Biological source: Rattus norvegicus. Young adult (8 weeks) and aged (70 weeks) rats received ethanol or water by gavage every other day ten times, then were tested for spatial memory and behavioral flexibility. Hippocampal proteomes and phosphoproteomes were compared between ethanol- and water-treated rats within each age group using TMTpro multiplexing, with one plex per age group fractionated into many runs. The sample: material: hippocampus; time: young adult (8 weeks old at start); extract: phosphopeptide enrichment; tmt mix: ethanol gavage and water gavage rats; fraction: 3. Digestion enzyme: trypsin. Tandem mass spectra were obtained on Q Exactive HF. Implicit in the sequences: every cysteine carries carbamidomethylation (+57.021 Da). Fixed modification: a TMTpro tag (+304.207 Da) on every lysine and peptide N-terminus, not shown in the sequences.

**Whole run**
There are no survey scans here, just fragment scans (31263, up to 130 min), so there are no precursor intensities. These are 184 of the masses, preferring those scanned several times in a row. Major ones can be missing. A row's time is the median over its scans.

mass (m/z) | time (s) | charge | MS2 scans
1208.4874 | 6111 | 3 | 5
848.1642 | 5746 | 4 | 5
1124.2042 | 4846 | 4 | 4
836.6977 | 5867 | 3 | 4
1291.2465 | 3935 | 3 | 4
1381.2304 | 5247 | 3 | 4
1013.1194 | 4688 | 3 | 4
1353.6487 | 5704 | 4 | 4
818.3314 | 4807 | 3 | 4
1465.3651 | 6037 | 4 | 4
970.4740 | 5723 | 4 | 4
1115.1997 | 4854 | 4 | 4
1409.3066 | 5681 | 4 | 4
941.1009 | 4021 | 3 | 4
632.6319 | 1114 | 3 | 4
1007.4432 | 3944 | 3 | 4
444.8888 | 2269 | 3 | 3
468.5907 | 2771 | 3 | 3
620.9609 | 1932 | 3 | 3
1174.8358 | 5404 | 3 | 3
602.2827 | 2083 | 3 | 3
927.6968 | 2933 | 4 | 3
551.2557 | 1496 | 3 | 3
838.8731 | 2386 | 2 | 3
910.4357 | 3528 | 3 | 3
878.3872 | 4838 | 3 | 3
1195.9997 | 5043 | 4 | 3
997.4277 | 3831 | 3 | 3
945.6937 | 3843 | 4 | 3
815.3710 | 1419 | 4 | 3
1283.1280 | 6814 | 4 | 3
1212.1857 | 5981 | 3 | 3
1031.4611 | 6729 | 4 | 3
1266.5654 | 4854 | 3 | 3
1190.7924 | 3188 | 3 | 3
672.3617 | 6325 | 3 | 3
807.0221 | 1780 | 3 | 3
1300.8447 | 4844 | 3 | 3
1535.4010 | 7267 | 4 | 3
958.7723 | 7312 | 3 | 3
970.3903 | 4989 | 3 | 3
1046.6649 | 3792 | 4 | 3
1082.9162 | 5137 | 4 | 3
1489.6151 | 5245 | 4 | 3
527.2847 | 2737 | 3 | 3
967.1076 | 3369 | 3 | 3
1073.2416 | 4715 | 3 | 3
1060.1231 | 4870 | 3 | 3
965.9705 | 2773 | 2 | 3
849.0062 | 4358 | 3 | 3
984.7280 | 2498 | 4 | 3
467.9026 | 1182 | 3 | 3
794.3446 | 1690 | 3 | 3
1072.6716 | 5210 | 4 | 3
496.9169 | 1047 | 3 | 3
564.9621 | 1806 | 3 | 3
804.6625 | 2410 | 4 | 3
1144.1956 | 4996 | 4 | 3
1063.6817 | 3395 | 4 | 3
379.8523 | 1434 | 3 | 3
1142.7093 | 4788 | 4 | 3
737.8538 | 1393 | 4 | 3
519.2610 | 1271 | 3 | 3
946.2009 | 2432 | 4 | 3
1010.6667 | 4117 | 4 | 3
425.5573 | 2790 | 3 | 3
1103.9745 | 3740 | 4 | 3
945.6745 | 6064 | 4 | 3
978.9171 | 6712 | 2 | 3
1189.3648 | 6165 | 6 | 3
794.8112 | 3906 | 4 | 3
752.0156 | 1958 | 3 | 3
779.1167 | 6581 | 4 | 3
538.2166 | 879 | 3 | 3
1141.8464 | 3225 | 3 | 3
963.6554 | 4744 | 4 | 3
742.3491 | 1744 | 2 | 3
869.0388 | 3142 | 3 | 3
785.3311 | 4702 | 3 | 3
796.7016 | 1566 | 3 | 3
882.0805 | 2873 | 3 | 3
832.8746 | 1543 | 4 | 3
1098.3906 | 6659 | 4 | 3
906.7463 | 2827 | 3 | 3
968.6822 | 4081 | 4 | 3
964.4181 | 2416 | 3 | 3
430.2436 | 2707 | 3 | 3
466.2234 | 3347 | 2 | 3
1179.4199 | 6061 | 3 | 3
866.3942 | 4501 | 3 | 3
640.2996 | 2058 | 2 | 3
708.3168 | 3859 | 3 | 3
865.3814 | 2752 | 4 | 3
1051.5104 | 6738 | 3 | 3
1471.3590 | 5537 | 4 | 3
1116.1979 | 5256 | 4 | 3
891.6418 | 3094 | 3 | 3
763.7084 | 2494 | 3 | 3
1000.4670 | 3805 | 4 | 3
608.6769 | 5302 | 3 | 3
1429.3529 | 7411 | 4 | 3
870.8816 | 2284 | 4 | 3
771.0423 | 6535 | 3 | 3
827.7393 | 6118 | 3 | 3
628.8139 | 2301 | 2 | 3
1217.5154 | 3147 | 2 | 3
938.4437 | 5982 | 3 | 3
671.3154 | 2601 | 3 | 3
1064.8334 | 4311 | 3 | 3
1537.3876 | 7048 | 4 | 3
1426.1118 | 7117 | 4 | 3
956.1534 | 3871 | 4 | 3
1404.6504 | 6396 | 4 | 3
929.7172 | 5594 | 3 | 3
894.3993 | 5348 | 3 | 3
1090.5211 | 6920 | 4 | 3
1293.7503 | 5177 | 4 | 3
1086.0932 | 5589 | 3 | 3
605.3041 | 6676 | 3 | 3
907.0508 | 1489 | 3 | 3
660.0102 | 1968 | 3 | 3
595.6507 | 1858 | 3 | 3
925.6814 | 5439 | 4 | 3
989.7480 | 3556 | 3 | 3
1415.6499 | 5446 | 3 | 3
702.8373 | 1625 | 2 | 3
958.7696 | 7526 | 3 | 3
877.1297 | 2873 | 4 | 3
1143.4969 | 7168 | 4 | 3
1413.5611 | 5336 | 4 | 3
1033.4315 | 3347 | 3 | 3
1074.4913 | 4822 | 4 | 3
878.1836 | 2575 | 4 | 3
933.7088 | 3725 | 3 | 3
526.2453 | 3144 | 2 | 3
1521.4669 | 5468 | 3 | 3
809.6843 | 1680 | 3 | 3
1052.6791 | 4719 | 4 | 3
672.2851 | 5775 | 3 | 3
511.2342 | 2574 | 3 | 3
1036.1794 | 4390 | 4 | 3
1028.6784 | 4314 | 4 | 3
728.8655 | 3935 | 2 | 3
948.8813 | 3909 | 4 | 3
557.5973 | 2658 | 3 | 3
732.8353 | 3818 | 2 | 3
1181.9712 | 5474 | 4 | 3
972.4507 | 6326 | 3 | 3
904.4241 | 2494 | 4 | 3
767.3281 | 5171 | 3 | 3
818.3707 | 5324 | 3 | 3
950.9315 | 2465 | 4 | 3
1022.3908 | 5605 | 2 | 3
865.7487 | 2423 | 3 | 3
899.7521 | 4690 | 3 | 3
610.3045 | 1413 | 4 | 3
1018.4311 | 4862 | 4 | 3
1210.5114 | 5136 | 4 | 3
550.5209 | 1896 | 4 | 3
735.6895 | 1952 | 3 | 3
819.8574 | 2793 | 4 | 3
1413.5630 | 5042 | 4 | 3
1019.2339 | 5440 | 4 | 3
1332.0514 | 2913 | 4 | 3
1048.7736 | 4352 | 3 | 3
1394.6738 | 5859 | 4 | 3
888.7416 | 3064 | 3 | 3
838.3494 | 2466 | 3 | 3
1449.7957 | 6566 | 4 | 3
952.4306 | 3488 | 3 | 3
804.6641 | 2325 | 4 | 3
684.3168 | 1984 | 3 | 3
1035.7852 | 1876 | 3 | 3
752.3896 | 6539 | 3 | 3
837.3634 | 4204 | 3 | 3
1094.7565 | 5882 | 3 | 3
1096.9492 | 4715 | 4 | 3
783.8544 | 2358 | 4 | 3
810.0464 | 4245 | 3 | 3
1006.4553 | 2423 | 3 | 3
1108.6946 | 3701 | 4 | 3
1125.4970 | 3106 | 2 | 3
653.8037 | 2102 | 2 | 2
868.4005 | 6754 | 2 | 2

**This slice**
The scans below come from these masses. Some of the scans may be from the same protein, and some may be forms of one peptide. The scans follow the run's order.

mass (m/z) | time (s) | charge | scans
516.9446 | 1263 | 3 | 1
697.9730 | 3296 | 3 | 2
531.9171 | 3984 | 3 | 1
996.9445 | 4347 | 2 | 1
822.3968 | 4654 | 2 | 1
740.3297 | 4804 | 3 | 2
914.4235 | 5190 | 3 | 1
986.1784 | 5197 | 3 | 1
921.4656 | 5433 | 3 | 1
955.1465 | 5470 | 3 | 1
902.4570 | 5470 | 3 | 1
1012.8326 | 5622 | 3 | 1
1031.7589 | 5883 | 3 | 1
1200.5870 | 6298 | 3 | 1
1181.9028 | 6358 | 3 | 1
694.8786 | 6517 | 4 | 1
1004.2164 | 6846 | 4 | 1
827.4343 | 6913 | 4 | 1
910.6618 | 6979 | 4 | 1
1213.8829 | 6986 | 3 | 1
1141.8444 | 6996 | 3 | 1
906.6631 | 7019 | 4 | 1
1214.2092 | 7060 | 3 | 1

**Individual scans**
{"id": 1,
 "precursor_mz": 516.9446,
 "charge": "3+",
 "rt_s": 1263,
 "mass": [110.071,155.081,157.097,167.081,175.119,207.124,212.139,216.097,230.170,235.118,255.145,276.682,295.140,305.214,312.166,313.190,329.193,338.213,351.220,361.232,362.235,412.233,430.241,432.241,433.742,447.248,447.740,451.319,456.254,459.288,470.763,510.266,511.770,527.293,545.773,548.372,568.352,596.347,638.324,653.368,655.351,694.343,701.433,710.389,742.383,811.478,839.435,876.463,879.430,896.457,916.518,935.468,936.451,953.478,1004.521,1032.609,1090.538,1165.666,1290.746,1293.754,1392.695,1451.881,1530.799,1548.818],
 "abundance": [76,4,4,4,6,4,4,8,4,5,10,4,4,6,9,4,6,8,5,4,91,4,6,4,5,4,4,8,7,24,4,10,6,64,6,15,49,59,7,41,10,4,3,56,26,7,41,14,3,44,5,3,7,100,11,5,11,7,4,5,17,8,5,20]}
Potential peptides: {"GPHGGPSQPTGPR": 0.99}
Annotated peaks:
- immonium H, 110.071
- internal GP, 155.081
- y1, 175.119
- internal PH-CO, 207.124
- internal SQ, 216.097
- internal PH, 235.118
- y2-NH3, 255.145
- tag ion, 305.214
- y3-NH3, 312.166
- y3, 329.193
- b1, 362.235
- y4-H2O, 412.233
- y4, 430.241
- b7++, 447.740
- b2, 459.288
- y5-NH3, 510.266
- b8++, 511.770
- y5, 527.293
- y11++, 545.773
- a3, 568.352
- b3, 596.347
- y6-NH3, 638.324
- b4, 653.368
- y6, 655.351
- b5, 710.389
- y7, 742.383
- y8, 839.435
- b7-H2O, 876.463
- y9-NH3, 879.430
- y9, 896.457
- y10-H2O, 935.468
- y10-NH3, 936.451
- y10, 953.478
- b8-H2O, 1004.521
- y11, 1090.538
- p, 1548.818

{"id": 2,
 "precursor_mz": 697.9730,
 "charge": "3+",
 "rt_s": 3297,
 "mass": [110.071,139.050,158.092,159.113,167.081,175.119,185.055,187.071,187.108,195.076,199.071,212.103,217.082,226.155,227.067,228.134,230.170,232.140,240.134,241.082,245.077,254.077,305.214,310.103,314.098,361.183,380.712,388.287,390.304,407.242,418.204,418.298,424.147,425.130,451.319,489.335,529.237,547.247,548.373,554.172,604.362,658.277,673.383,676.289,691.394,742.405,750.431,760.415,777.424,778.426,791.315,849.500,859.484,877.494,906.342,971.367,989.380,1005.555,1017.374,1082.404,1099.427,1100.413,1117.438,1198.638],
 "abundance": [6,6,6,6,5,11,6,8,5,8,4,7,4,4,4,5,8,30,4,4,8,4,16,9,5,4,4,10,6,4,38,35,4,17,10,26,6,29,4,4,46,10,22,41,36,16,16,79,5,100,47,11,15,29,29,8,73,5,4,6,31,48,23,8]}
Potential peptides: {"IADSSVQT(ph)DDEEGEGR": 0.99}
Annotated peaks:
- y1-NH3, 158.092
- internal SV-CO, 159.113
- y1, 175.119
- internal AD, 187.071
- internal SV, 187.108
- internal DE-CO, 217.082
- internal DE-H2O, 227.067
- internal VQ, 228.134
- y2, 232.140
- internal DE, 245.077
- tag ion, 305.214
- y3, 361.183
- a1, 390.304
- y4, 418.204
- b1, 418.298
- b2, 489.335
- y5-H2O, 529.237
- y5, 547.247
- b3, 604.362
- y6-H2O, 658.277
- b4-H2O, 673.383
- y6, 676.289
- b4, 691.394
- a5, 750.431
- b5-H2O, 760.415
- b5, 778.426
- y7, 791.315
- a6, 849.500
- b6-H2O, 859.484
- b6, 877.494
- y8, 906.342
- y9-H3PO4, 989.380
- b7, 1005.555
- y10-H3PO4, 1117.438

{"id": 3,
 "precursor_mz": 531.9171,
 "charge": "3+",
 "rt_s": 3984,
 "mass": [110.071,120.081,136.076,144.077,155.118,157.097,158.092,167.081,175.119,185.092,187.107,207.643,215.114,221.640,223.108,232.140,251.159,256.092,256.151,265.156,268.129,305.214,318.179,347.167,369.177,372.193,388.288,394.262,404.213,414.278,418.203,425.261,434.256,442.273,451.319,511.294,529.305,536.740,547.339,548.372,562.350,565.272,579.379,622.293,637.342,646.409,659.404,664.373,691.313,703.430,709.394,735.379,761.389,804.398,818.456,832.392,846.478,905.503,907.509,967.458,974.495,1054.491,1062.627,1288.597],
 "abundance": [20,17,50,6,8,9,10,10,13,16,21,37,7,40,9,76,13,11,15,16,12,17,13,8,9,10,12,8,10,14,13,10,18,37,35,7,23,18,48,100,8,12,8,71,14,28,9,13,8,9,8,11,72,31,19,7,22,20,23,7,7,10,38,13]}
Potential peptides: {"HSYS(ph)LGFADGR": 0.99}
Annotated peaks:
- immonium H, 110.071
- immonium F, 120.081
- immonium Y, 136.076
- y1-NH3, 158.092
- y1, 175.119
- y2-NH3, 215.114
- b1++, 221.640
- y2, 232.140
- b2-H2O++, 256.151
- b2++, 265.156
- tag ion, 305.214
- internal LGF, 318.179
- y3, 347.167
- a1, 414.278
- y4, 418.203
- b1, 442.273
- b2-H2O, 511.294
- b2, 529.305
- y5, 565.272
- y6, 622.293
- a3, 664.373
- y7, 735.379
- b4-H3PO4, 761.389
- y8-H3PO4, 804.398
- y9-H3PO4, 967.458
- y10-H3PO4, 1054.491

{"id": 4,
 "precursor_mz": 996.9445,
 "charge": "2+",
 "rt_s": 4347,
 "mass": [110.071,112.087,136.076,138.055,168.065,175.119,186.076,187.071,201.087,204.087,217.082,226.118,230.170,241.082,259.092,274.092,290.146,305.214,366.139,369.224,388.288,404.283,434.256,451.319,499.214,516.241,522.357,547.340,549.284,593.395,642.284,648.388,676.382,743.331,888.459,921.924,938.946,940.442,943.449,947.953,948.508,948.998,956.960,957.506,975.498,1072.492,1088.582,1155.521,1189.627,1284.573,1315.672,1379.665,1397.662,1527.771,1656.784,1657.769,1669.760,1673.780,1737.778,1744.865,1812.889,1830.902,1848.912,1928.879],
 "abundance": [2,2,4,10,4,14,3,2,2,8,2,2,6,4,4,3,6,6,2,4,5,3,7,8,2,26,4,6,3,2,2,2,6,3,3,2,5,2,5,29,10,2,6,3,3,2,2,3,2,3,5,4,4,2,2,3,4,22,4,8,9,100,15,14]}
Potential peptides: {"ELEM(ox)ESLTGS(ph)PEDR": 0.95}
Annotated peaks:
- immonium R-NH3, 112.087
- y1, 175.119
- y2, 290.146
- tag ion, 305.214
- b1, 434.256
- y4-NH3, 499.214
- y4, 516.241
- b2, 547.340
- y6-H3PO4, 642.284
- a3, 648.388
- b3, 676.382
- y7-H3PO4, 743.331
- b5-CH4SO, 888.459
- y9-H3PO4, 943.449
- p-H3PO4++, 947.953
- b6-CH4SO, 975.498
- y10-H3PO4, 1072.492
- b7-CH4SO, 1088.582
- b8-CH4SO, 1189.627
- b10-H3PO4, 1379.665

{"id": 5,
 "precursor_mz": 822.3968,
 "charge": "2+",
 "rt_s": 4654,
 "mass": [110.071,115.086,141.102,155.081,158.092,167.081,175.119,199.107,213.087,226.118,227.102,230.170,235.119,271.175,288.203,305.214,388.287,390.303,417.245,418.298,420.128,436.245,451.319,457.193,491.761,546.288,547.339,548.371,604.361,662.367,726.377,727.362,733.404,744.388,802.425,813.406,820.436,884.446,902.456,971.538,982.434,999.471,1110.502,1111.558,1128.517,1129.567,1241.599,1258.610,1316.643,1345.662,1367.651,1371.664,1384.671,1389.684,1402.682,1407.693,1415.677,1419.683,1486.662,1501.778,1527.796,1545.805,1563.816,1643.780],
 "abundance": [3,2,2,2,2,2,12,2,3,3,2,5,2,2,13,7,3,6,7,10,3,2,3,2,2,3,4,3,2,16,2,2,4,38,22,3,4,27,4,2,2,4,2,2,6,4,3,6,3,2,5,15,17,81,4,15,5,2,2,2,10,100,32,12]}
Potential peptides: {"IEDAS(ph)PTEELR": 0.99}
Annotated peaks:
- y1-NH3, 158.092
- y1, 175.119
- y2-NH3, 271.175
- y2, 288.203
- tag ion, 305.214
- a1, 390.303
- y3, 417.245
- b1, 418.298
- internal PTEE, 457.193
- y4, 546.288
- b2, 547.339
- b3, 662.367
- y6-H2O, 726.377
- y6-NH3, 727.362
- b4, 733.404
- y6, 744.388
- b5-H3PO4, 802.425
- y8-H3PO4, 884.446
- y9-H3PO4, 999.471
- y10-H3PO4, 1128.517
- b8-H3PO4, 1129.567
- b9-H3PO4, 1258.610
- p, 1643.780

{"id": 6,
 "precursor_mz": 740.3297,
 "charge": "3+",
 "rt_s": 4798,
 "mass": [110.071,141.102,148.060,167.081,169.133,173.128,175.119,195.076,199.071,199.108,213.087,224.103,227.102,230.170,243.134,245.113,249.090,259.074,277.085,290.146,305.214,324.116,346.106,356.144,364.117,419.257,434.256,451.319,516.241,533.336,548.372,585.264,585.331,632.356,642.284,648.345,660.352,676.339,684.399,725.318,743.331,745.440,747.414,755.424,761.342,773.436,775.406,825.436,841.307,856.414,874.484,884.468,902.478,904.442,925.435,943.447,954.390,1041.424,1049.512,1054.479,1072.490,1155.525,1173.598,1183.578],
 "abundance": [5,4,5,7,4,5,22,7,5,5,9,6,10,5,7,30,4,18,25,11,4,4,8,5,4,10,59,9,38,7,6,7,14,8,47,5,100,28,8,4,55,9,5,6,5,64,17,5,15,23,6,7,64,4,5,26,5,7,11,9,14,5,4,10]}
Relative to scan 4, this peptide measures about 226.09 Da heavier. The peaks in common include scan 4's b1, y1, y2 and y4. Shifted by that mass: that scan's b2 to 773.436 (b4 here), b3 to 902.478 (b5 here).
Potential peptides: {"EPELEM(ox)ESLTGS(ph)PEDR": 0.99}
Annotated peaks:
- y1, 175.119
- internal PE-CO, 199.108
- internal PE, 227.102
- internal EL, 243.134
- internal EM(ox)-CO, 249.090
- internal EM(ox)-H2O, 259.074
- internal EM(ox), 277.085
- y2, 290.146
- tag ion, 305.214
- internal M(ox)ES-H2O, 346.106
- internal M(ox)ES, 364.117
- b1, 434.256
- y4, 516.241
- y5-H3PO4, 585.264
- a3, 632.356
- y6-H3PO4, 642.284
- b3, 660.352
- y7-H3PO4, 743.331
- a4, 745.440
- b4-H2O, 755.424
- b4, 773.436
- y7, 841.307
- y8-H3PO4, 856.414
- a5, 874.484
- b5-H2O, 884.468
- b5, 902.478
- y9-H3PO4, 943.447
- y8, 954.390
- y9, 1041.424
- b6, 1049.512
- y10-H3PO4, 1072.490

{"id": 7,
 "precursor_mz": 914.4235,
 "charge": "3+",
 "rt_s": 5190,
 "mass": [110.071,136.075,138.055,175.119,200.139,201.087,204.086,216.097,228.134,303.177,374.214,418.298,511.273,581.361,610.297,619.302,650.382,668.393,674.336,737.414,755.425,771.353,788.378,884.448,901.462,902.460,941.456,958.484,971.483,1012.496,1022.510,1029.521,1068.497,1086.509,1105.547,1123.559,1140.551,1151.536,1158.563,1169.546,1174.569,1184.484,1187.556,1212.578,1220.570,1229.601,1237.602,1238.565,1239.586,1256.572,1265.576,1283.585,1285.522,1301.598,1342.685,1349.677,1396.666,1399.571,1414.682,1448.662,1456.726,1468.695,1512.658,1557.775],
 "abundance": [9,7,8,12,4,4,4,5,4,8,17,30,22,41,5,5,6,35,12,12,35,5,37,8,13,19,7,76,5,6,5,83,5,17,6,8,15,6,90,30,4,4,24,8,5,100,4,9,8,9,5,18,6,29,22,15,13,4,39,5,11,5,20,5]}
Potential peptides: {"LYSSM(ox)S(ph)DTNLAEAGLNYHAQR": 0.95}
Annotated peaks:
- immonium H, 110.071
- immonium Y, 136.075
- y1, 175.119
- internal NL-CO, 200.139
- internal AE, 201.087
- internal TN, 216.097
- internal NL, 228.134
- y2, 303.177
- y3, 374.214
- b1, 418.298
- y4, 511.273
- b2, 581.361
- b3-H2O, 650.382
- b3, 668.393
- y5, 674.336
- b4-H2O, 737.414
- b4, 755.425
- y6-NH3, 771.353
- y6, 788.378
- b5-H2O, 884.448
- y7, 901.462
- b5, 902.460
- y8-NH3, 941.456
- y8, 958.484
- b6-H3PO4, 971.483
- y9-NH3, 1012.496
- y9, 1029.521
- b7-H3PO4, 1086.509
- y10-H2O, 1140.551
- y10, 1158.563
- b7, 1184.484
- b8-H3PO4, 1187.556
- y11-NH3, 1212.578
- y11, 1229.601
- b8, 1285.522
- b9-H3PO4, 1301.598
- y12, 1342.685
- b9, 1399.571
- b10-H3PO4, 1414.682
- b10-CH4SO, 1448.662
- y13, 1456.726
- b10, 1512.658
- y14, 1557.775

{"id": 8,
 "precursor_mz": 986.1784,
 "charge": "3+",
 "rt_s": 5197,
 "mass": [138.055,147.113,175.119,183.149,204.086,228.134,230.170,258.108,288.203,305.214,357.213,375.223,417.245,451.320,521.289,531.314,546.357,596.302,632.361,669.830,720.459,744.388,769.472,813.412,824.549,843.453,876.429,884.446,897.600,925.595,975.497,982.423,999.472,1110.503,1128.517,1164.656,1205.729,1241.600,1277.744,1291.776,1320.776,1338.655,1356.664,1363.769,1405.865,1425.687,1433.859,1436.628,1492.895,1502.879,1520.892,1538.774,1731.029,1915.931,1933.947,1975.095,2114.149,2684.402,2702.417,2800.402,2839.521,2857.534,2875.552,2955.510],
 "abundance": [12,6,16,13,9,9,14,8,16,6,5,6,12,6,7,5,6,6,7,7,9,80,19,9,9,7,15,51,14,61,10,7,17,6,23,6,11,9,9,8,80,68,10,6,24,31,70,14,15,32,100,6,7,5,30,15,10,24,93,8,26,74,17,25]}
Relative to scan 5, this peptide measures about 1312.73 Da heavier. Shared peaks include that scan's y1, y2, y3 and y6. Shifted by that mass: scan 5's b1 to 1731.029 (b11 here), b3 to 1975.095 (b13 here).
Potential peptides: {"SKTPPSNLSPIEDAS(ph)PTEELR": 0.99}
Annotated peaks:
- y1, 175.119
- internal NL, 228.134
- y2, 288.203
- tag ion, 305.214
- y3, 417.245
- internal PPSNLS, 596.302
- y12-H3PO4++, 669.830
- y6, 744.388
- y7-H3PO4, 813.412
- b2, 824.549
- y8-H3PO4, 884.446
- a3, 897.600
- b3, 925.595
- y8, 982.423
- y9-H3PO4, 999.472
- y10-H3PO4, 1128.517
- y11-H3PO4, 1241.600
- b7, 1320.776
- y12-H3PO4, 1338.655
- a8, 1405.865
- y13-H3PO4, 1425.687
- b8, 1433.859
- y12, 1436.628
- a9, 1492.895
- b9-H2O, 1502.879
- b9, 1520.892
- y14-H3PO4, 1538.774
- b11, 1731.029
- y18-H3PO4, 1933.947
- b13, 1975.095

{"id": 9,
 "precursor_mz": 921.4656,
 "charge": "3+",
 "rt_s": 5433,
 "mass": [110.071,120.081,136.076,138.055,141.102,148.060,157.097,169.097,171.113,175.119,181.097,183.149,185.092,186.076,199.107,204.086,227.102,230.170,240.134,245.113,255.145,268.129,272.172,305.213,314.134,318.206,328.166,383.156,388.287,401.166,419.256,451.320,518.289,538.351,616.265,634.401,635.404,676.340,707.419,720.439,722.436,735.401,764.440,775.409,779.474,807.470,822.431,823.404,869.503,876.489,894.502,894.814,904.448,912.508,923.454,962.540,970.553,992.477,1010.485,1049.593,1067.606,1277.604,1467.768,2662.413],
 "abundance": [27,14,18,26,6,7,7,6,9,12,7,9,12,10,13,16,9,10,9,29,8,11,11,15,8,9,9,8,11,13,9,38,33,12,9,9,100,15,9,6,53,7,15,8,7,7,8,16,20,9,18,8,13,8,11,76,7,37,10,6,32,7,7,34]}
Potential peptides: {"GSS(ph)PPLSPSTPSESPTFSPSK": 0.85, "GS(ph)SPPLSPSTPSESPTFSPSK": 0.15}
These differ only in where the modification sits.
Annotated peaks for the leading candidate:
- immonium F, 120.081
- internal SP-CO, 157.097
- internal TP-CO, 171.113
- internal TP-H2O, 181.097
- internal SP, 185.092
- internal TP, 199.107
- tag ion, 305.213
- internal PSE, 314.134
- y3++, 318.206
- internal PSES, 401.166
- y1, 451.320
- b3-H3PO4, 518.289
- y2, 538.351
- b3, 616.265
- y3, 635.404
- y4, 722.436
- y5, 869.503
- b7-H3PO4, 912.508
- b6, 923.454
- y6, 970.553
- b7-H2O, 992.477
- b7, 1010.485
- y7-H2O, 1049.593
- y7, 1067.606
- b10-H2O, 1277.604
- y11, 1467.768

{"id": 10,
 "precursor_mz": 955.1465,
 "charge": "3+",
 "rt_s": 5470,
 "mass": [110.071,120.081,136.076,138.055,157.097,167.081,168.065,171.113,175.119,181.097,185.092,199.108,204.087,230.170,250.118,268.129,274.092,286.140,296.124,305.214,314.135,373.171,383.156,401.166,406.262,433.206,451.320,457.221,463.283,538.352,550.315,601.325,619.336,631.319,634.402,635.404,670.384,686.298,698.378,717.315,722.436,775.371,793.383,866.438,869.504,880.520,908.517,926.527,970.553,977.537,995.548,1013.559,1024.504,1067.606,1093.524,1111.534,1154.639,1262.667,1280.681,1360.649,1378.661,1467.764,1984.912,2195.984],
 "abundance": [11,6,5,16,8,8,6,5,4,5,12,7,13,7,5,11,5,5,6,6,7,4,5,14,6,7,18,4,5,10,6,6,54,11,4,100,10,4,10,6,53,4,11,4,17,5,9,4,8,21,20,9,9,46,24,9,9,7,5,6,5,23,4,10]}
Relative to scan 9, the neutral mass is about 101.04 Da heavier. Shared peaks include scan 9's y1, y2, y3, y4, y5, y6, y7 and y11. Moved by the same mass: scan 9's b3 to 717.315 (b4 here), b6 to 1024.504 (b7 here), b7 to 1111.534 (b8 here).
Potential peptides: {"TGSS(ph)PPLSPSTPSESPTFSPSK": 0.98}
Annotated peaks:
- immonium F, 120.081
- internal SP-CO, 157.097
- internal SP-H2O, 167.081
- internal TP-CO, 171.113
- internal TP-H2O, 181.097
- internal SP, 185.092
- internal TP, 199.108
- internal PST-H2O, 268.129
- internal PST, 286.140
- internal PSE-H2O, 296.124
- tag ion, 305.214
- internal PSE, 314.135
- internal SPST, 373.171
- internal PSES, 401.166
- b1, 406.262
- internal SPTF, 433.206
- y1, 451.320
- b2, 463.283
- y2, 538.352
- b3, 550.315
- b4-H3PO4, 619.336
- y3, 635.404
- b4, 717.315
- y4, 722.436
- y5, 869.504
- b7-H3PO4, 926.527
- y6, 970.553
- b8-H3PO4, 1013.559
- b7, 1024.504
- y7, 1067.606
- b8-H2O, 1093.524
- b8, 1111.534
- y8, 1154.639
- b11-H2O, 1378.661
- y11, 1467.764

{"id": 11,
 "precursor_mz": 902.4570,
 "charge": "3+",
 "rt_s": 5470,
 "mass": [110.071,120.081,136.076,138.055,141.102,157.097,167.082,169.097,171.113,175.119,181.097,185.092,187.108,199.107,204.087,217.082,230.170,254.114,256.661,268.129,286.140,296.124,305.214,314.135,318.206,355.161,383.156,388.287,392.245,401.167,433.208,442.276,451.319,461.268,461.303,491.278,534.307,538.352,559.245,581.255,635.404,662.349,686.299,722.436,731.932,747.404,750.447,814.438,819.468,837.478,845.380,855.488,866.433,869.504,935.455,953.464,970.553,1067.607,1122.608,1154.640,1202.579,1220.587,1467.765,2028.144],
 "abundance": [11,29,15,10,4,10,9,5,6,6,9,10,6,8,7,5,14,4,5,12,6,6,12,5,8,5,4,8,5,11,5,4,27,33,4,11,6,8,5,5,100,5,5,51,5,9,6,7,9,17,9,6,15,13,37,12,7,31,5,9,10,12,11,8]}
Compared with scan 9, this peptide measures about 57.03 Da lighter. Shared peaks include scan 9's y2, y3, y3++, y4, y5, y6, y7 and y11. Moved by the same mass: that scan's b3 to 559.245 (b2 here), b6 to 866.433 (b5 here), b7 to 953.464 (b6 here).
Potential peptides: {"SS(ph)PPLSPSTPSESPTFSPSK": 0.98}
Annotated peaks:
- immonium F, 120.081
- internal SP-CO, 157.097
- internal SP-H2O, 167.082
- internal TP-CO, 171.113
- internal TP-H2O, 181.097
- internal SP, 185.092
- internal TP, 199.107
- internal SE, 217.082
- internal PST-H2O, 268.129
- internal PST, 286.140
- internal PSE-H2O, 296.124
- tag ion, 305.214
- internal PSE, 314.135
- y3++, 318.206
- b1, 392.245
- internal PSES, 401.167
- internal SPTF, 433.208
- y1, 451.319
- b2-H3PO4, 461.268
- y7++, 534.307
- y2, 538.352
- b2, 559.245
- y3, 635.404
- y4, 722.436
- b6-H3PO4, 855.488
- b5, 866.433
- y5, 869.504
- b6-H2O, 935.455
- b6, 953.464
- y6, 970.553
- y7, 1067.607
- y8, 1154.640
- b9-H2O, 1220.587
- y11, 1467.765

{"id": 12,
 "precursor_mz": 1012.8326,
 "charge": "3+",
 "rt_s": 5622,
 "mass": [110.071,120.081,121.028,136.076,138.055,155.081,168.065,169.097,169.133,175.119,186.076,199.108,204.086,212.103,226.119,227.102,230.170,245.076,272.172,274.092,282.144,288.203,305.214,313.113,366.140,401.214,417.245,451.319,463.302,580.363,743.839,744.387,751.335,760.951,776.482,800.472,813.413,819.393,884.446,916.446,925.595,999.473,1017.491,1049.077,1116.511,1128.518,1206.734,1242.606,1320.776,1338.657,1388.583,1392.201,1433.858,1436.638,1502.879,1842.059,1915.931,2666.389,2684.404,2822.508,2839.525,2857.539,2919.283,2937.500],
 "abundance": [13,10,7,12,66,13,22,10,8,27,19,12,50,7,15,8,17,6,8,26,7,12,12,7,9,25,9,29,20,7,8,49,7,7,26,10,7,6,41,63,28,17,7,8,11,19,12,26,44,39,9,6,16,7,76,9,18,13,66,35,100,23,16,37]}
Relative to scan 8, this peptide measures about 79.96 Da heavier. Shared peaks include scan 8's b3, b7, b8, y1, y2, y3, y6 and y12.
Potential peptides: {"SKTPPSNLS(ph)PIEDAS(ph)PTEELR": 0.99}
Annotated peaks:
- y1, 175.119
- internal PPS, 282.144
- y2, 288.203
- tag ion, 305.214
- y3, 417.245
- b3++, 463.302
- y6, 744.387
- b10-H3PO4++, 800.472
- y7-H3PO4, 813.413
- y8-H3PO4, 884.446
- b3, 925.595
- y9-H3PO4, 999.473
- y10-H3PO4, 1128.518
- b6, 1206.734
- b7, 1320.776
- y12-H3PO4, 1338.657
- b8, 1433.858
- y12, 1436.638
- b9-H3PO4, 1502.879
- b12-H3PO4, 1842.059

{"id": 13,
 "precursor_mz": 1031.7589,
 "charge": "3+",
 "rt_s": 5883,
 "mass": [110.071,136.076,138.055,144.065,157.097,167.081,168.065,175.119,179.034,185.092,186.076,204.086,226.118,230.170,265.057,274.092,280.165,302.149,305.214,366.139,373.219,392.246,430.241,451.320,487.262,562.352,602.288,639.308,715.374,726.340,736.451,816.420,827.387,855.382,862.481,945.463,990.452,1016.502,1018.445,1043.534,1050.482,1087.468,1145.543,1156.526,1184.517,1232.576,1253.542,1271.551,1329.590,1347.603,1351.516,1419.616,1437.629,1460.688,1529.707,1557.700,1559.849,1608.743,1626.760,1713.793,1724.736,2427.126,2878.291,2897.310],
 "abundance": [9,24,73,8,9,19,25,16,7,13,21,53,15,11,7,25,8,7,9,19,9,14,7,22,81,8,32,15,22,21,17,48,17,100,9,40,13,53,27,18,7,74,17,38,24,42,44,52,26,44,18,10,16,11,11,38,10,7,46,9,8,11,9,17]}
Potential peptides: {"SSCSEYS(ph)PSPS(ph)LDSEAETLDGGPTR": 0.95}
Annotated peaks:
- immonium Y, 136.076
- internal PS-CO, 157.097
- internal PS-H2O, 167.081
- y1, 175.119
- internal PS, 185.092
- internal S(ph)P, 265.057
- tag ion, 305.214
- y3, 373.219
- b1, 392.246
- y4, 430.241
- y5, 487.262
- y6, 602.288
- b3, 639.308
- y7, 715.374
- b4, 726.340
- y8, 816.420
- a5, 827.387
- b5, 855.382
- y9, 945.463
- a6, 990.452
- y10, 1016.502
- b6, 1018.445
- b7-H3PO4, 1087.468
- y11, 1145.543
- b8-H3PO4, 1184.517
- y12, 1232.576
- b9-H3PO4, 1271.551
- y13-H2O, 1329.590
- y13, 1347.603
- y24++, 1351.516
- y14, 1460.688
- y15-H3PO4, 1529.707
- y16-H3PO4, 1626.760
- y17-H3PO4, 1713.793
- y16, 1724.736

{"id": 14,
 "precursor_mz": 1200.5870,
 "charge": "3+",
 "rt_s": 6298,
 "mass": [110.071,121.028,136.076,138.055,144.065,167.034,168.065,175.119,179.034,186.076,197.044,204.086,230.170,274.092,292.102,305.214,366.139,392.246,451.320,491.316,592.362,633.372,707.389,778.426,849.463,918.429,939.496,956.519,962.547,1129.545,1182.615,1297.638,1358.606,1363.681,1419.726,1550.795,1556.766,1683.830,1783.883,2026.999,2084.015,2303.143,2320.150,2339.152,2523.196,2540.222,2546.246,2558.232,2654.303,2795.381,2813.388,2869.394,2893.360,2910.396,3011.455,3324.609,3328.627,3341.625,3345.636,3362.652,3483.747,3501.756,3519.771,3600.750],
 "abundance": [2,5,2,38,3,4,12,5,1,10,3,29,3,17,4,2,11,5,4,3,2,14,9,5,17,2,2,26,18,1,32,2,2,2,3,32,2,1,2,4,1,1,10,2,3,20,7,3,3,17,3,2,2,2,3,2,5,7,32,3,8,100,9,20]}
Potential peptides: {"SVTDAALPGQSSGPFYS(ph)PRDPEPPEPLTFR": 0.85, "SVTDAALPGQS(ph)SGPFYSPRDPEPPEPLTFR": 0.05, "SVTDAALPGQSS(ph)GPFYSPRDPEPPEPLTFR": 0.05}
These differ only in where the modification sits.
Annotated peaks for the leading candidate:
- immonium Y, 136.076
- y1, 175.119
- tag ion, 305.214
- b1, 392.246
- b2, 491.316
- b3, 592.362
- y5, 633.372
- b4, 707.389
- b5, 778.426
- b6, 849.463
- y8-NH3, 939.496
- y8, 956.519
- b7, 962.547
- y20-H3PO4++, 1129.545
- y10, 1182.615
- y11, 1297.638
- y13, 1550.795
- y17-H3PO4, 2026.999
- y18-H3PO4, 2084.015
- b20-H3PO4, 2320.150
- y23-H3PO4, 2540.222
- b22-H3PO4, 2546.246
- y26-H3PO4, 2795.381
- b25-H3PO4, 2869.394
- y26, 2893.360
- y27-H3PO4, 2910.396
- y28-H3PO4, 3011.455

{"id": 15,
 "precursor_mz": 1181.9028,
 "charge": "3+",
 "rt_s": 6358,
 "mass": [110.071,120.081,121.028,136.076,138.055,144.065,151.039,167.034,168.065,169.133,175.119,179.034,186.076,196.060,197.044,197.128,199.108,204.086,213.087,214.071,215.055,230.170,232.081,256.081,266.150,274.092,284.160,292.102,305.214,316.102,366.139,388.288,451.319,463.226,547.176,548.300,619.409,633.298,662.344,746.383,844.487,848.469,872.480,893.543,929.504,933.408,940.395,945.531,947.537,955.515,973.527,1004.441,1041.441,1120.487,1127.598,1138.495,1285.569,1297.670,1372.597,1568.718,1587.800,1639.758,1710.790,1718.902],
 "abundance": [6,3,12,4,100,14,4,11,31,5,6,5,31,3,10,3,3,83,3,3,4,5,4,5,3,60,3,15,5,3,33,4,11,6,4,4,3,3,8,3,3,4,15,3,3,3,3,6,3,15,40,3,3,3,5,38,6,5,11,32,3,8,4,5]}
Potential peptides: {"QNGGPLTPGTS(ph)PTQLAAPVSFPTSTSSDSSGGR": 0.40, "QNGGPLTPGTSPT(ph)QLAAPVSFPTSTSSDSSGGR": 0.35, "QNGGPLTPGT(ph)SPTQLAAPVSFPTSTSSDSSGGR": 0.05}
These differ only in where the modification sits.
Annotated peaks for the leading candidate:
- immonium F, 120.081
- y1, 175.119
- tag ion, 305.214
- y5, 463.226
- y10, 940.395
- b7-NH3, 955.515
- y11, 1041.441
- y12-H2O, 1120.487
- y12, 1138.495
- y13, 1285.569
- y14, 1372.597
- y16, 1568.718
- y17, 1639.758
- y18, 1710.790

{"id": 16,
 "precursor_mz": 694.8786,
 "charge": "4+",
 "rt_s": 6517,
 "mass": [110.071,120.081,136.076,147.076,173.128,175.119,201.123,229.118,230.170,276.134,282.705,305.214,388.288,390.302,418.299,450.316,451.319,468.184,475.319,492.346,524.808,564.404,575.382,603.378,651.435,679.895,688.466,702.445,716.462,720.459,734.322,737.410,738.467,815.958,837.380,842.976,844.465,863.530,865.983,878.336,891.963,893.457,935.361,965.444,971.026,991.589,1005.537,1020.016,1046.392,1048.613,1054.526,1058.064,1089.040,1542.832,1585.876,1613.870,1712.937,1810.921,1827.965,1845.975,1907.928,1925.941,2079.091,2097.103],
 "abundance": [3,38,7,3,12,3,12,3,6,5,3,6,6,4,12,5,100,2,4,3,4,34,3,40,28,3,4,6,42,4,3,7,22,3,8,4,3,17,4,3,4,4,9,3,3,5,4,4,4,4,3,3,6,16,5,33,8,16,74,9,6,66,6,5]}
Potential peptides: {"IGQLFQGPGRDS(ph)AVDLSSLK": 0.99}
Annotated peaks:
- immonium F, 120.081
- internal LS-CO, 173.128
- internal LS, 201.123
- internal DL, 229.118
- internal FQ, 276.134
- y2++, 282.705
- tag ion, 305.214
- a1, 390.302
- b1, 418.299
- y1, 451.319
- b2, 475.319
- y7-NH3++, 524.808
- y2, 564.404
- a3, 575.382
- b3, 603.378
- y3, 651.435
- b10++, 679.895
- a4, 688.466
- b4, 716.462
- y4-H2O, 720.459
- b11++, 737.410
- y4, 738.467
- y13-H3PO4++, 815.958
- y14-H3PO4++, 844.465
- b5, 863.530
- y14++, 893.457
- b16-H3PO4++, 971.026
- b6, 991.589
- b16++, 1020.016
- b7, 1048.613
- b17-H2O++, 1054.526
- b18-H3PO4++, 1058.064
- b12-H3PO4, 1542.832
- b13-H3PO4, 1613.870
- b14-H3PO4, 1712.937
- b14, 1810.921
- b15-H3PO4, 1827.965
- b15-H2O, 1907.928
- b15, 1925.941

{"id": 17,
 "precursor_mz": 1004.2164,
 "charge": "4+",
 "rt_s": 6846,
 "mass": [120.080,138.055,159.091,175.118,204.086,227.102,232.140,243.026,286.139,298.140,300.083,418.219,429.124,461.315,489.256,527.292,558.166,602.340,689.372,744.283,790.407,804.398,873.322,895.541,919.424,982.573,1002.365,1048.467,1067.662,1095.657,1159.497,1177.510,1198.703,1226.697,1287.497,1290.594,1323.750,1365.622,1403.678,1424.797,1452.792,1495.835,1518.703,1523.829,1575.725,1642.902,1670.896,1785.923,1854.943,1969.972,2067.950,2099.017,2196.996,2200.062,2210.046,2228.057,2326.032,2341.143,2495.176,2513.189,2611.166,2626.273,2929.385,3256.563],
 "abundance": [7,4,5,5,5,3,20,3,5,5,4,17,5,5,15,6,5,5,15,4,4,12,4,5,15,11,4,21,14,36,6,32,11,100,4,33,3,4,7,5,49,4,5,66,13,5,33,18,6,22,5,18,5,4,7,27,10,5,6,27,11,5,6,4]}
Potential peptides: {"RPHSLSIMPEAFDS(ph)DEELGDILEEDDSLAWGR": 0.99}
Annotated peaks:
- immonium F, 120.080
- immonium W, 159.091
- y1, 175.118
- internal PE, 227.102
- y2, 232.140
- internal LGD, 286.139
- internal PEA, 298.140
- y3, 418.219
- b1, 461.315
- y4, 489.256
- y5, 602.340
- y6, 689.372
- y7, 804.398
- b5, 895.541
- y8, 919.424
- b6, 982.573
- y9, 1048.467
- a7, 1067.662
- b7, 1095.657
- y10-H2O, 1159.497
- y10, 1177.510
- a8, 1198.703
- b8, 1226.697
- y11, 1290.594
- b9, 1323.750
- y12, 1403.678
- a10, 1424.797
- b10, 1452.792
- a11, 1495.835
- y13, 1518.703
- b11, 1523.829
- y14, 1575.725
- a12, 1642.902
- b12, 1670.896
- b13, 1785.923
- b14-H3PO4, 1854.943
- b15-H3PO4, 1969.972
- b15, 2067.950
- b16-H3PO4, 2099.017
- b16, 2196.996
- b17-H3PO4, 2228.057
- b17, 2326.032
- b18-H3PO4, 2341.143
- b20-H3PO4, 2513.189
- b20, 2611.166
- b21-H3PO4, 2626.273

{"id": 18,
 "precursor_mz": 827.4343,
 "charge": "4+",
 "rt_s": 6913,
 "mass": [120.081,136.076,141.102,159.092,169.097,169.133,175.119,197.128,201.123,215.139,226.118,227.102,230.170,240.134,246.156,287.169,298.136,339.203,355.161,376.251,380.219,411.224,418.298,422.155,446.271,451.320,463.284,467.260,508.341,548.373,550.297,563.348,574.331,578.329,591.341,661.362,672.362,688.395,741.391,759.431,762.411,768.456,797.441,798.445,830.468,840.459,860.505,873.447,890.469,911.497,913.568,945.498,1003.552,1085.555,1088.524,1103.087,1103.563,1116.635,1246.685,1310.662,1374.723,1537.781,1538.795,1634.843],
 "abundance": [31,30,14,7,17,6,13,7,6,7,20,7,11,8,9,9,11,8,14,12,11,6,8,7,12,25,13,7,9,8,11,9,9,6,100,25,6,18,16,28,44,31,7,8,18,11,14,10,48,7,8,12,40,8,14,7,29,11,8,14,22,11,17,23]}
Potential peptides: {"ASQPAADGTPAGLGATVYEEILQTSQSIAR": 0.99}
Annotated peaks:
- immonium Y, 136.076
- internal PA-CO, 141.102
- internal PA, 169.097
- y1, 175.119
- internal TV, 201.123
- internal QP, 226.118
- internal PAA, 240.134
- y2, 246.156
- internal PAGL, 339.203
- internal PAAD, 355.161
- b1, 376.251
- internal YEE, 422.155
- y4, 446.271
- b2, 463.284
- internal PAGLGA, 467.260
- a3, 563.348
- y5, 574.331
- b3, 591.341
- y6, 661.362
- b4, 688.395
- b5, 759.431
- y7, 762.411
- b6, 830.468
- y8-NH3, 873.447
- y8, 890.469
- b7, 945.498
- y9, 1003.552
- b9-H2O, 1085.555
- b9, 1103.563
- y10, 1116.635
- b12-H2O, 1310.662
- y12, 1374.723
- y13, 1537.781
- y13 13C, 1538.795

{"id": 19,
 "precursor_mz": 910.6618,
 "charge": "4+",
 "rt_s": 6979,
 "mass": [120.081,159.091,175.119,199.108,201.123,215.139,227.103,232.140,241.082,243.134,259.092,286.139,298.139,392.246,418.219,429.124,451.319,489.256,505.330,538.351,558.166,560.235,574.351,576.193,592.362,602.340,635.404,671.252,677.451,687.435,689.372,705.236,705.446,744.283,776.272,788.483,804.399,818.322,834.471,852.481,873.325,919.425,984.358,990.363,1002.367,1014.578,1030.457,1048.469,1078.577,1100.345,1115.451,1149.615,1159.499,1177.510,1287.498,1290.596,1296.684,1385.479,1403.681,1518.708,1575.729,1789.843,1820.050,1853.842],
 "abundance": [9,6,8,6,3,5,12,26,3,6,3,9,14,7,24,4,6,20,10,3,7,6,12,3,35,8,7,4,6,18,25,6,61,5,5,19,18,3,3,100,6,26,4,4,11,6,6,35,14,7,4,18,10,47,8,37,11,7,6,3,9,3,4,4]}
Compared with scan 17, this peptide measures about 374.22 Da lighter. Shared peaks include scan 17's y7, y8, y9, y10, y11, y12, y13 and y14. Shifted by that mass: scan 17's b8 to 852.481 (b5 here), b10 to 1078.577 (b7 here), b11 to 1149.615 (b8 here), b12 to 1296.684 (b9 here).
Potential peptides: {"SLSIM(ox)PEAFDS(ph)DEELGDILEEDDSLAWGR": 0.99}
Annotated peaks:
- immonium F, 120.081
- immonium W, 159.091
- y1, 175.119
- internal PE-CO, 199.108
- internal LS, 201.123
- internal EL-CO, 215.139
- internal PE, 227.103
- y2, 232.140
- internal EE-H2O, 241.082
- internal EL, 243.134
- internal EE, 259.092
- internal LGD, 286.139
- internal PEA, 298.139
- b1, 392.246
- y3, 418.219
- y4, 489.256
- b2, 505.330
- internal PEAFD, 560.235
- b3-H2O, 574.351
- b3, 592.362
- y5, 602.340
- a4, 677.451
- b4-H2O, 687.435
- y6, 689.372
- b4, 705.446
- b5-CH4SO, 788.483
- y7, 804.399
- b5-H2O, 834.471
- b5, 852.481
- y8, 919.425
- b7-CH4SO, 1014.578
- y9-H2O, 1030.457
- y9, 1048.469
- b7, 1078.577
- b8, 1149.615
- y10-H2O, 1159.499
- y10, 1177.510
- y11, 1290.596
- b9, 1296.684
- y12, 1403.681
- y13, 1518.708
- y14, 1575.729
- b14-H3PO4, 1853.842

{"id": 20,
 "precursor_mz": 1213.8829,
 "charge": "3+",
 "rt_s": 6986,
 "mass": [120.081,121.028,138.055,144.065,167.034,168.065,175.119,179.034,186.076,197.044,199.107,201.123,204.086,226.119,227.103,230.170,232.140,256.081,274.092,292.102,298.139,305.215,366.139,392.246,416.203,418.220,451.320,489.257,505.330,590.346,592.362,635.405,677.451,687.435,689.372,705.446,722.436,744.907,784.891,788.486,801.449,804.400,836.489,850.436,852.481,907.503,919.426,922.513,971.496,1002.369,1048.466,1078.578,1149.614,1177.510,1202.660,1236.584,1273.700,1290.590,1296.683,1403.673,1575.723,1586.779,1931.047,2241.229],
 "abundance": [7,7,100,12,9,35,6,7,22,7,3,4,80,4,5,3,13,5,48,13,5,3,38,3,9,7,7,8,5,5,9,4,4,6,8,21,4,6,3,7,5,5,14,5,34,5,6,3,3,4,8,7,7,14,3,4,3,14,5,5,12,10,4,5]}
The same neutral mass as scan 19, at another charge and at about the same time. Shared peaks include scan 19's y6, y7, y8, y9, y10, y11, y12 and y14.
Potential peptides: {"SLSIM(ox)PEAFDS(ph)DEELGDILEEDDSLAWGR": 0.98}
Annotated peaks:
- immonium F, 120.081
- y1, 175.119
- y2, 232.140
- internal PEA, 298.139
- tag ion, 305.215
- b1, 392.246
- y3, 418.220
- y4, 489.257
- b2, 505.330
- b3, 592.362
- a4, 677.451
- b4-H2O, 687.435
- y6, 689.372
- b4, 705.446
- b5-CH4SO, 788.486
- y7, 804.400
- b5, 852.481
- y8, 919.426
- y9, 1048.466
- b7, 1078.578
- b8, 1149.614
- y10, 1177.510
- y11, 1290.590
- b9, 1296.683
- y12, 1403.673
- y14, 1575.723

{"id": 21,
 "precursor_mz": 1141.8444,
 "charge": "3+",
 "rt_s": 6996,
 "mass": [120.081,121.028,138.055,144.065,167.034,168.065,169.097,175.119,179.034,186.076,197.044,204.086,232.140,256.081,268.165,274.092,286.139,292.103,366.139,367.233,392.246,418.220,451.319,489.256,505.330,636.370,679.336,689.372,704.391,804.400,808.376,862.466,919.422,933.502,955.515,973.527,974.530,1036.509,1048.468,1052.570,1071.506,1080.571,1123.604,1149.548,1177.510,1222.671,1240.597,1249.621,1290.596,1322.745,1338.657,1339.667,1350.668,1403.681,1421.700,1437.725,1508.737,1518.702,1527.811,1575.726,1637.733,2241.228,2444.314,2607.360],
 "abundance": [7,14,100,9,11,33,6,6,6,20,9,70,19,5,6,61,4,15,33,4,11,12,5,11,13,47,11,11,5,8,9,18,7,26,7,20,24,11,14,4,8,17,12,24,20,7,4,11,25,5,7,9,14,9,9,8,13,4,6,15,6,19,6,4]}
Relative to scan 17, the neutral mass is about 590.33 Da lighter. The peaks in common include scan 17's y7, y8, y9, y10, y11, y12, y13 and y14. Moved by the same mass: scan 17's b6 to 392.246 (b1 here), b7 to 505.330 (b2 here), b8 to 636.370 (b3 here), b10 to 862.466 (b5 here), b11 to 933.502 (b6 here).
Potential peptides: {"SIMPEAFDS(ph)DEELGDILEEDDSLAWGR": 0.99}
Annotated peaks:
- immonium F, 120.081
- y1, 175.119
- y2, 232.140
- internal LGD, 286.139
- b1, 392.246
- y3, 418.220
- y4, 489.256
- b2, 505.330
- b3, 636.370
- y6, 689.372
- y7, 804.400
- b5, 862.466
- y8, 919.422
- b6, 933.502
- y9, 1048.468
- a7, 1052.570
- b7, 1080.571
- y10, 1177.510
- y11, 1290.596
- y12, 1403.681
- y13, 1518.702
- y14, 1575.726
- b12-H3PO4, 1637.733

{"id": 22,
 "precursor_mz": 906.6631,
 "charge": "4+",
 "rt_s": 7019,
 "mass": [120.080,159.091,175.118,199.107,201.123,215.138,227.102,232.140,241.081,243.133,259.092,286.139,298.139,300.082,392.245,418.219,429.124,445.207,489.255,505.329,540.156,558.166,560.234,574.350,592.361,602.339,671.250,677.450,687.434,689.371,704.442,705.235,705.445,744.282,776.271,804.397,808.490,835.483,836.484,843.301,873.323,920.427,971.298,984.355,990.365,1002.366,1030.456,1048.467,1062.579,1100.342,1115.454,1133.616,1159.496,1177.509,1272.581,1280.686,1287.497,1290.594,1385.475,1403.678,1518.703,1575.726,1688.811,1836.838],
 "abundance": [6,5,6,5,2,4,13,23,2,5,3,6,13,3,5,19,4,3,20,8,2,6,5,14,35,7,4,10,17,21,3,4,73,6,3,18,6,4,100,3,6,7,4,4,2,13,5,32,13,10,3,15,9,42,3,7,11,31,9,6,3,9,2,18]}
Against scan 19, this peptide measures about 15.99 Da lighter. Recurring here: that scan's y6, y7, y9, y10, y11, y12, y13 and y14. Shifted by that mass: scan 19's b5 to 836.484, b7 to 1062.579, b8 to 1133.616, b9 to 1280.686.
Potential peptides: {"SLSIMPEAFDS(ph)DEELGDILEEDDSLAWGR": 0.99}
Annotated peaks:
- immonium F, 120.080
- immonium W, 159.091
- y1, 175.118
- internal PE-CO, 199.107
- internal LS, 201.123
- internal EL-CO, 215.138
- internal PE, 227.102
- y2, 232.140
- internal EE-H2O, 241.081
- internal EL, 243.133
- internal EE, 259.092
- internal LGD, 286.139
- internal PEA, 298.139
- b1, 392.245
- y3, 418.219
- internal PEAF, 445.207
- y4, 489.255
- b2, 505.329
- internal PEAFD, 560.234
- b3-H2O, 574.350
- b3, 592.361
- y5, 602.339
- a4, 677.450
- b4-H2O, 687.434
- y6, 689.371
- b4, 705.445
- y7, 804.397
- a5, 808.490
- b5, 836.484
- y9-H2O, 1030.456
- y9, 1048.467
- b7, 1062.579
- b8, 1133.616
- y10-H2O, 1159.496
- y10, 1177.509
- y11-H2O, 1272.581
- b9, 1280.686
- y11, 1290.594
- y12, 1403.678
- y13, 1518.703
- y14, 1575.726
- y15, 1688.811

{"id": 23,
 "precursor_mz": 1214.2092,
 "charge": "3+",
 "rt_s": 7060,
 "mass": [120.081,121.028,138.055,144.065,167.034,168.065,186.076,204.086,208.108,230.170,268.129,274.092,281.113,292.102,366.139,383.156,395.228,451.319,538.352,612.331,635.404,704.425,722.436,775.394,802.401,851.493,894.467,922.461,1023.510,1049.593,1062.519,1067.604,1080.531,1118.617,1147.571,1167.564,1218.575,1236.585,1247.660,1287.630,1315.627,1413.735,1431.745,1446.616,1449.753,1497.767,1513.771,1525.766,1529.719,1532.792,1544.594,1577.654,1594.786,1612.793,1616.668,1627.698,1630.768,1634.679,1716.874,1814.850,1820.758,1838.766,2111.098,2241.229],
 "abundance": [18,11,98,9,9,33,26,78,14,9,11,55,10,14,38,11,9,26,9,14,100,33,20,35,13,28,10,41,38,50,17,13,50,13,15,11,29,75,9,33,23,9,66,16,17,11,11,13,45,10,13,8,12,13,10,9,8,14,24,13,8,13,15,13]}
Relative to scan 10, this peptide measures about 777.19 Da heavier. The peaks in common include that scan's y1, y2 and y3.
Potential peptides: {"GYSYFTGSSPPLS(ph)PSTPS(ph)ESPTFS(ph)PSK": 0.95}
Annotated peaks:
- immonium F, 120.081
- internal SPPL, 395.228
- y1, 451.319
- y2, 538.352
- b3, 612.331
- y3, 635.404
- y4-H3PO4, 704.425
- b4, 775.394
- y4, 802.401
- y5-H3PO4, 851.493
- a5, 894.467
- b5, 922.461
- b6, 1023.510
- y7-H3PO4, 1049.593
- b7-H2O, 1062.519
- b7, 1080.531
- y7, 1147.571
- b8, 1167.564
- b9-H2O, 1236.585
- y11-H3PO4, 1529.719
- y11, 1627.698
- y12-H3PO4, 1630.768
- y14-H3PO4, 1814.850

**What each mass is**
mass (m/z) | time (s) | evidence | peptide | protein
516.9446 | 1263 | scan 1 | GPHGGPSQPTGPR | Bsn
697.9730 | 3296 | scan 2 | IADSSVQT(ph)DDEEGEGR | Bsn
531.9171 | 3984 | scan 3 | HSYS(ph)LGFADGR | Bsn
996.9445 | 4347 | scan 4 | ELEM(ox)ESLTGS(ph)PEDR | Bsn
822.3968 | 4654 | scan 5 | IEDAS(ph)PTEELR | Bsn (or a close relative)
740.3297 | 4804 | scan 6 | EPELEM(ox)ESLTGS(ph)PEDR | Bsn
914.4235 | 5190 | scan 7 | LYSSM(ox)S(ph)DTNLAEAGLNYHAQR | Bsn
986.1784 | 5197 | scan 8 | SKTPPSNLSPIEDAS(ph)PTEELR | Bsn
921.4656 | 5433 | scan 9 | GSS(ph)PPLSPSTPSESPTFSPSK (site uncertain) | Bsn
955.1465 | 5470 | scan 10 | TGSS(ph)PPLSPSTPSESPTFSPSK | Bsn
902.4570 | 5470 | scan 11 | SS(ph)PPLSPSTPSESPTFSPSK | Bsn
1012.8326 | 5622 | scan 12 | SKTPPSNLS(ph)PIEDAS(ph)PTEELR | Bsn
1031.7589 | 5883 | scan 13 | SSCSEYS(ph)PSPS(ph)LDSEAETLDGGPTR | Bsn
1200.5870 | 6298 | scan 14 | SVTDAALPGQSSGPFYS(ph)PRDPEPPEPLTFR (site uncertain) | Bsn
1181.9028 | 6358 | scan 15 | QNGGPLTPGTS(ph)PTQLAAPVSFPTSTSSDSSGGR (site uncertain) | Bsn
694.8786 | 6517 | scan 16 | IGQLFQGPGRDS(ph)AVDLSSLK | Bsn
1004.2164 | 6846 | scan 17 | RPHSLSIMPEAFDS(ph)DEELGDILEEDDSLAWGR | a variant or close relative of Bsn
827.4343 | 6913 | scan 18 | ASQPAADGTPAGLGATVYEEILQTSQSIAR | Bsn
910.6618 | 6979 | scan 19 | SLSIM(ox)PEAFDS(ph)DEELGDILEEDDSLAWGR | a variant or close relative of Bsn
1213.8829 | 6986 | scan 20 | SLSIM(ox)PEAFDS(ph)DEELGDILEEDDSLAWGR | a variant or close relative of Bsn
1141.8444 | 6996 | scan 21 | SIMPEAFDS(ph)DEELGDILEEDDSLAWGR | a variant or close relative of Bsn
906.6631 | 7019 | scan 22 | SLSIMPEAFDS(ph)DEELGDILEEDDSLAWGR | a variant or close relative of Bsn
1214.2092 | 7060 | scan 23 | GYSYFTGSSPPLS(ph)PSTPS(ph)ESPTFS(ph)PSK | Bsn

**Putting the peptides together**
- Scans 1, 2, 3, 4, 5, 6, 7, 8, 9, 10, 11, 12, 13, 14, 15, 16, 17, 18, 19, 20, 21, 22 and 23: 20 peptides of Protein bassoon (Bsn, O88778) or of its close relatives.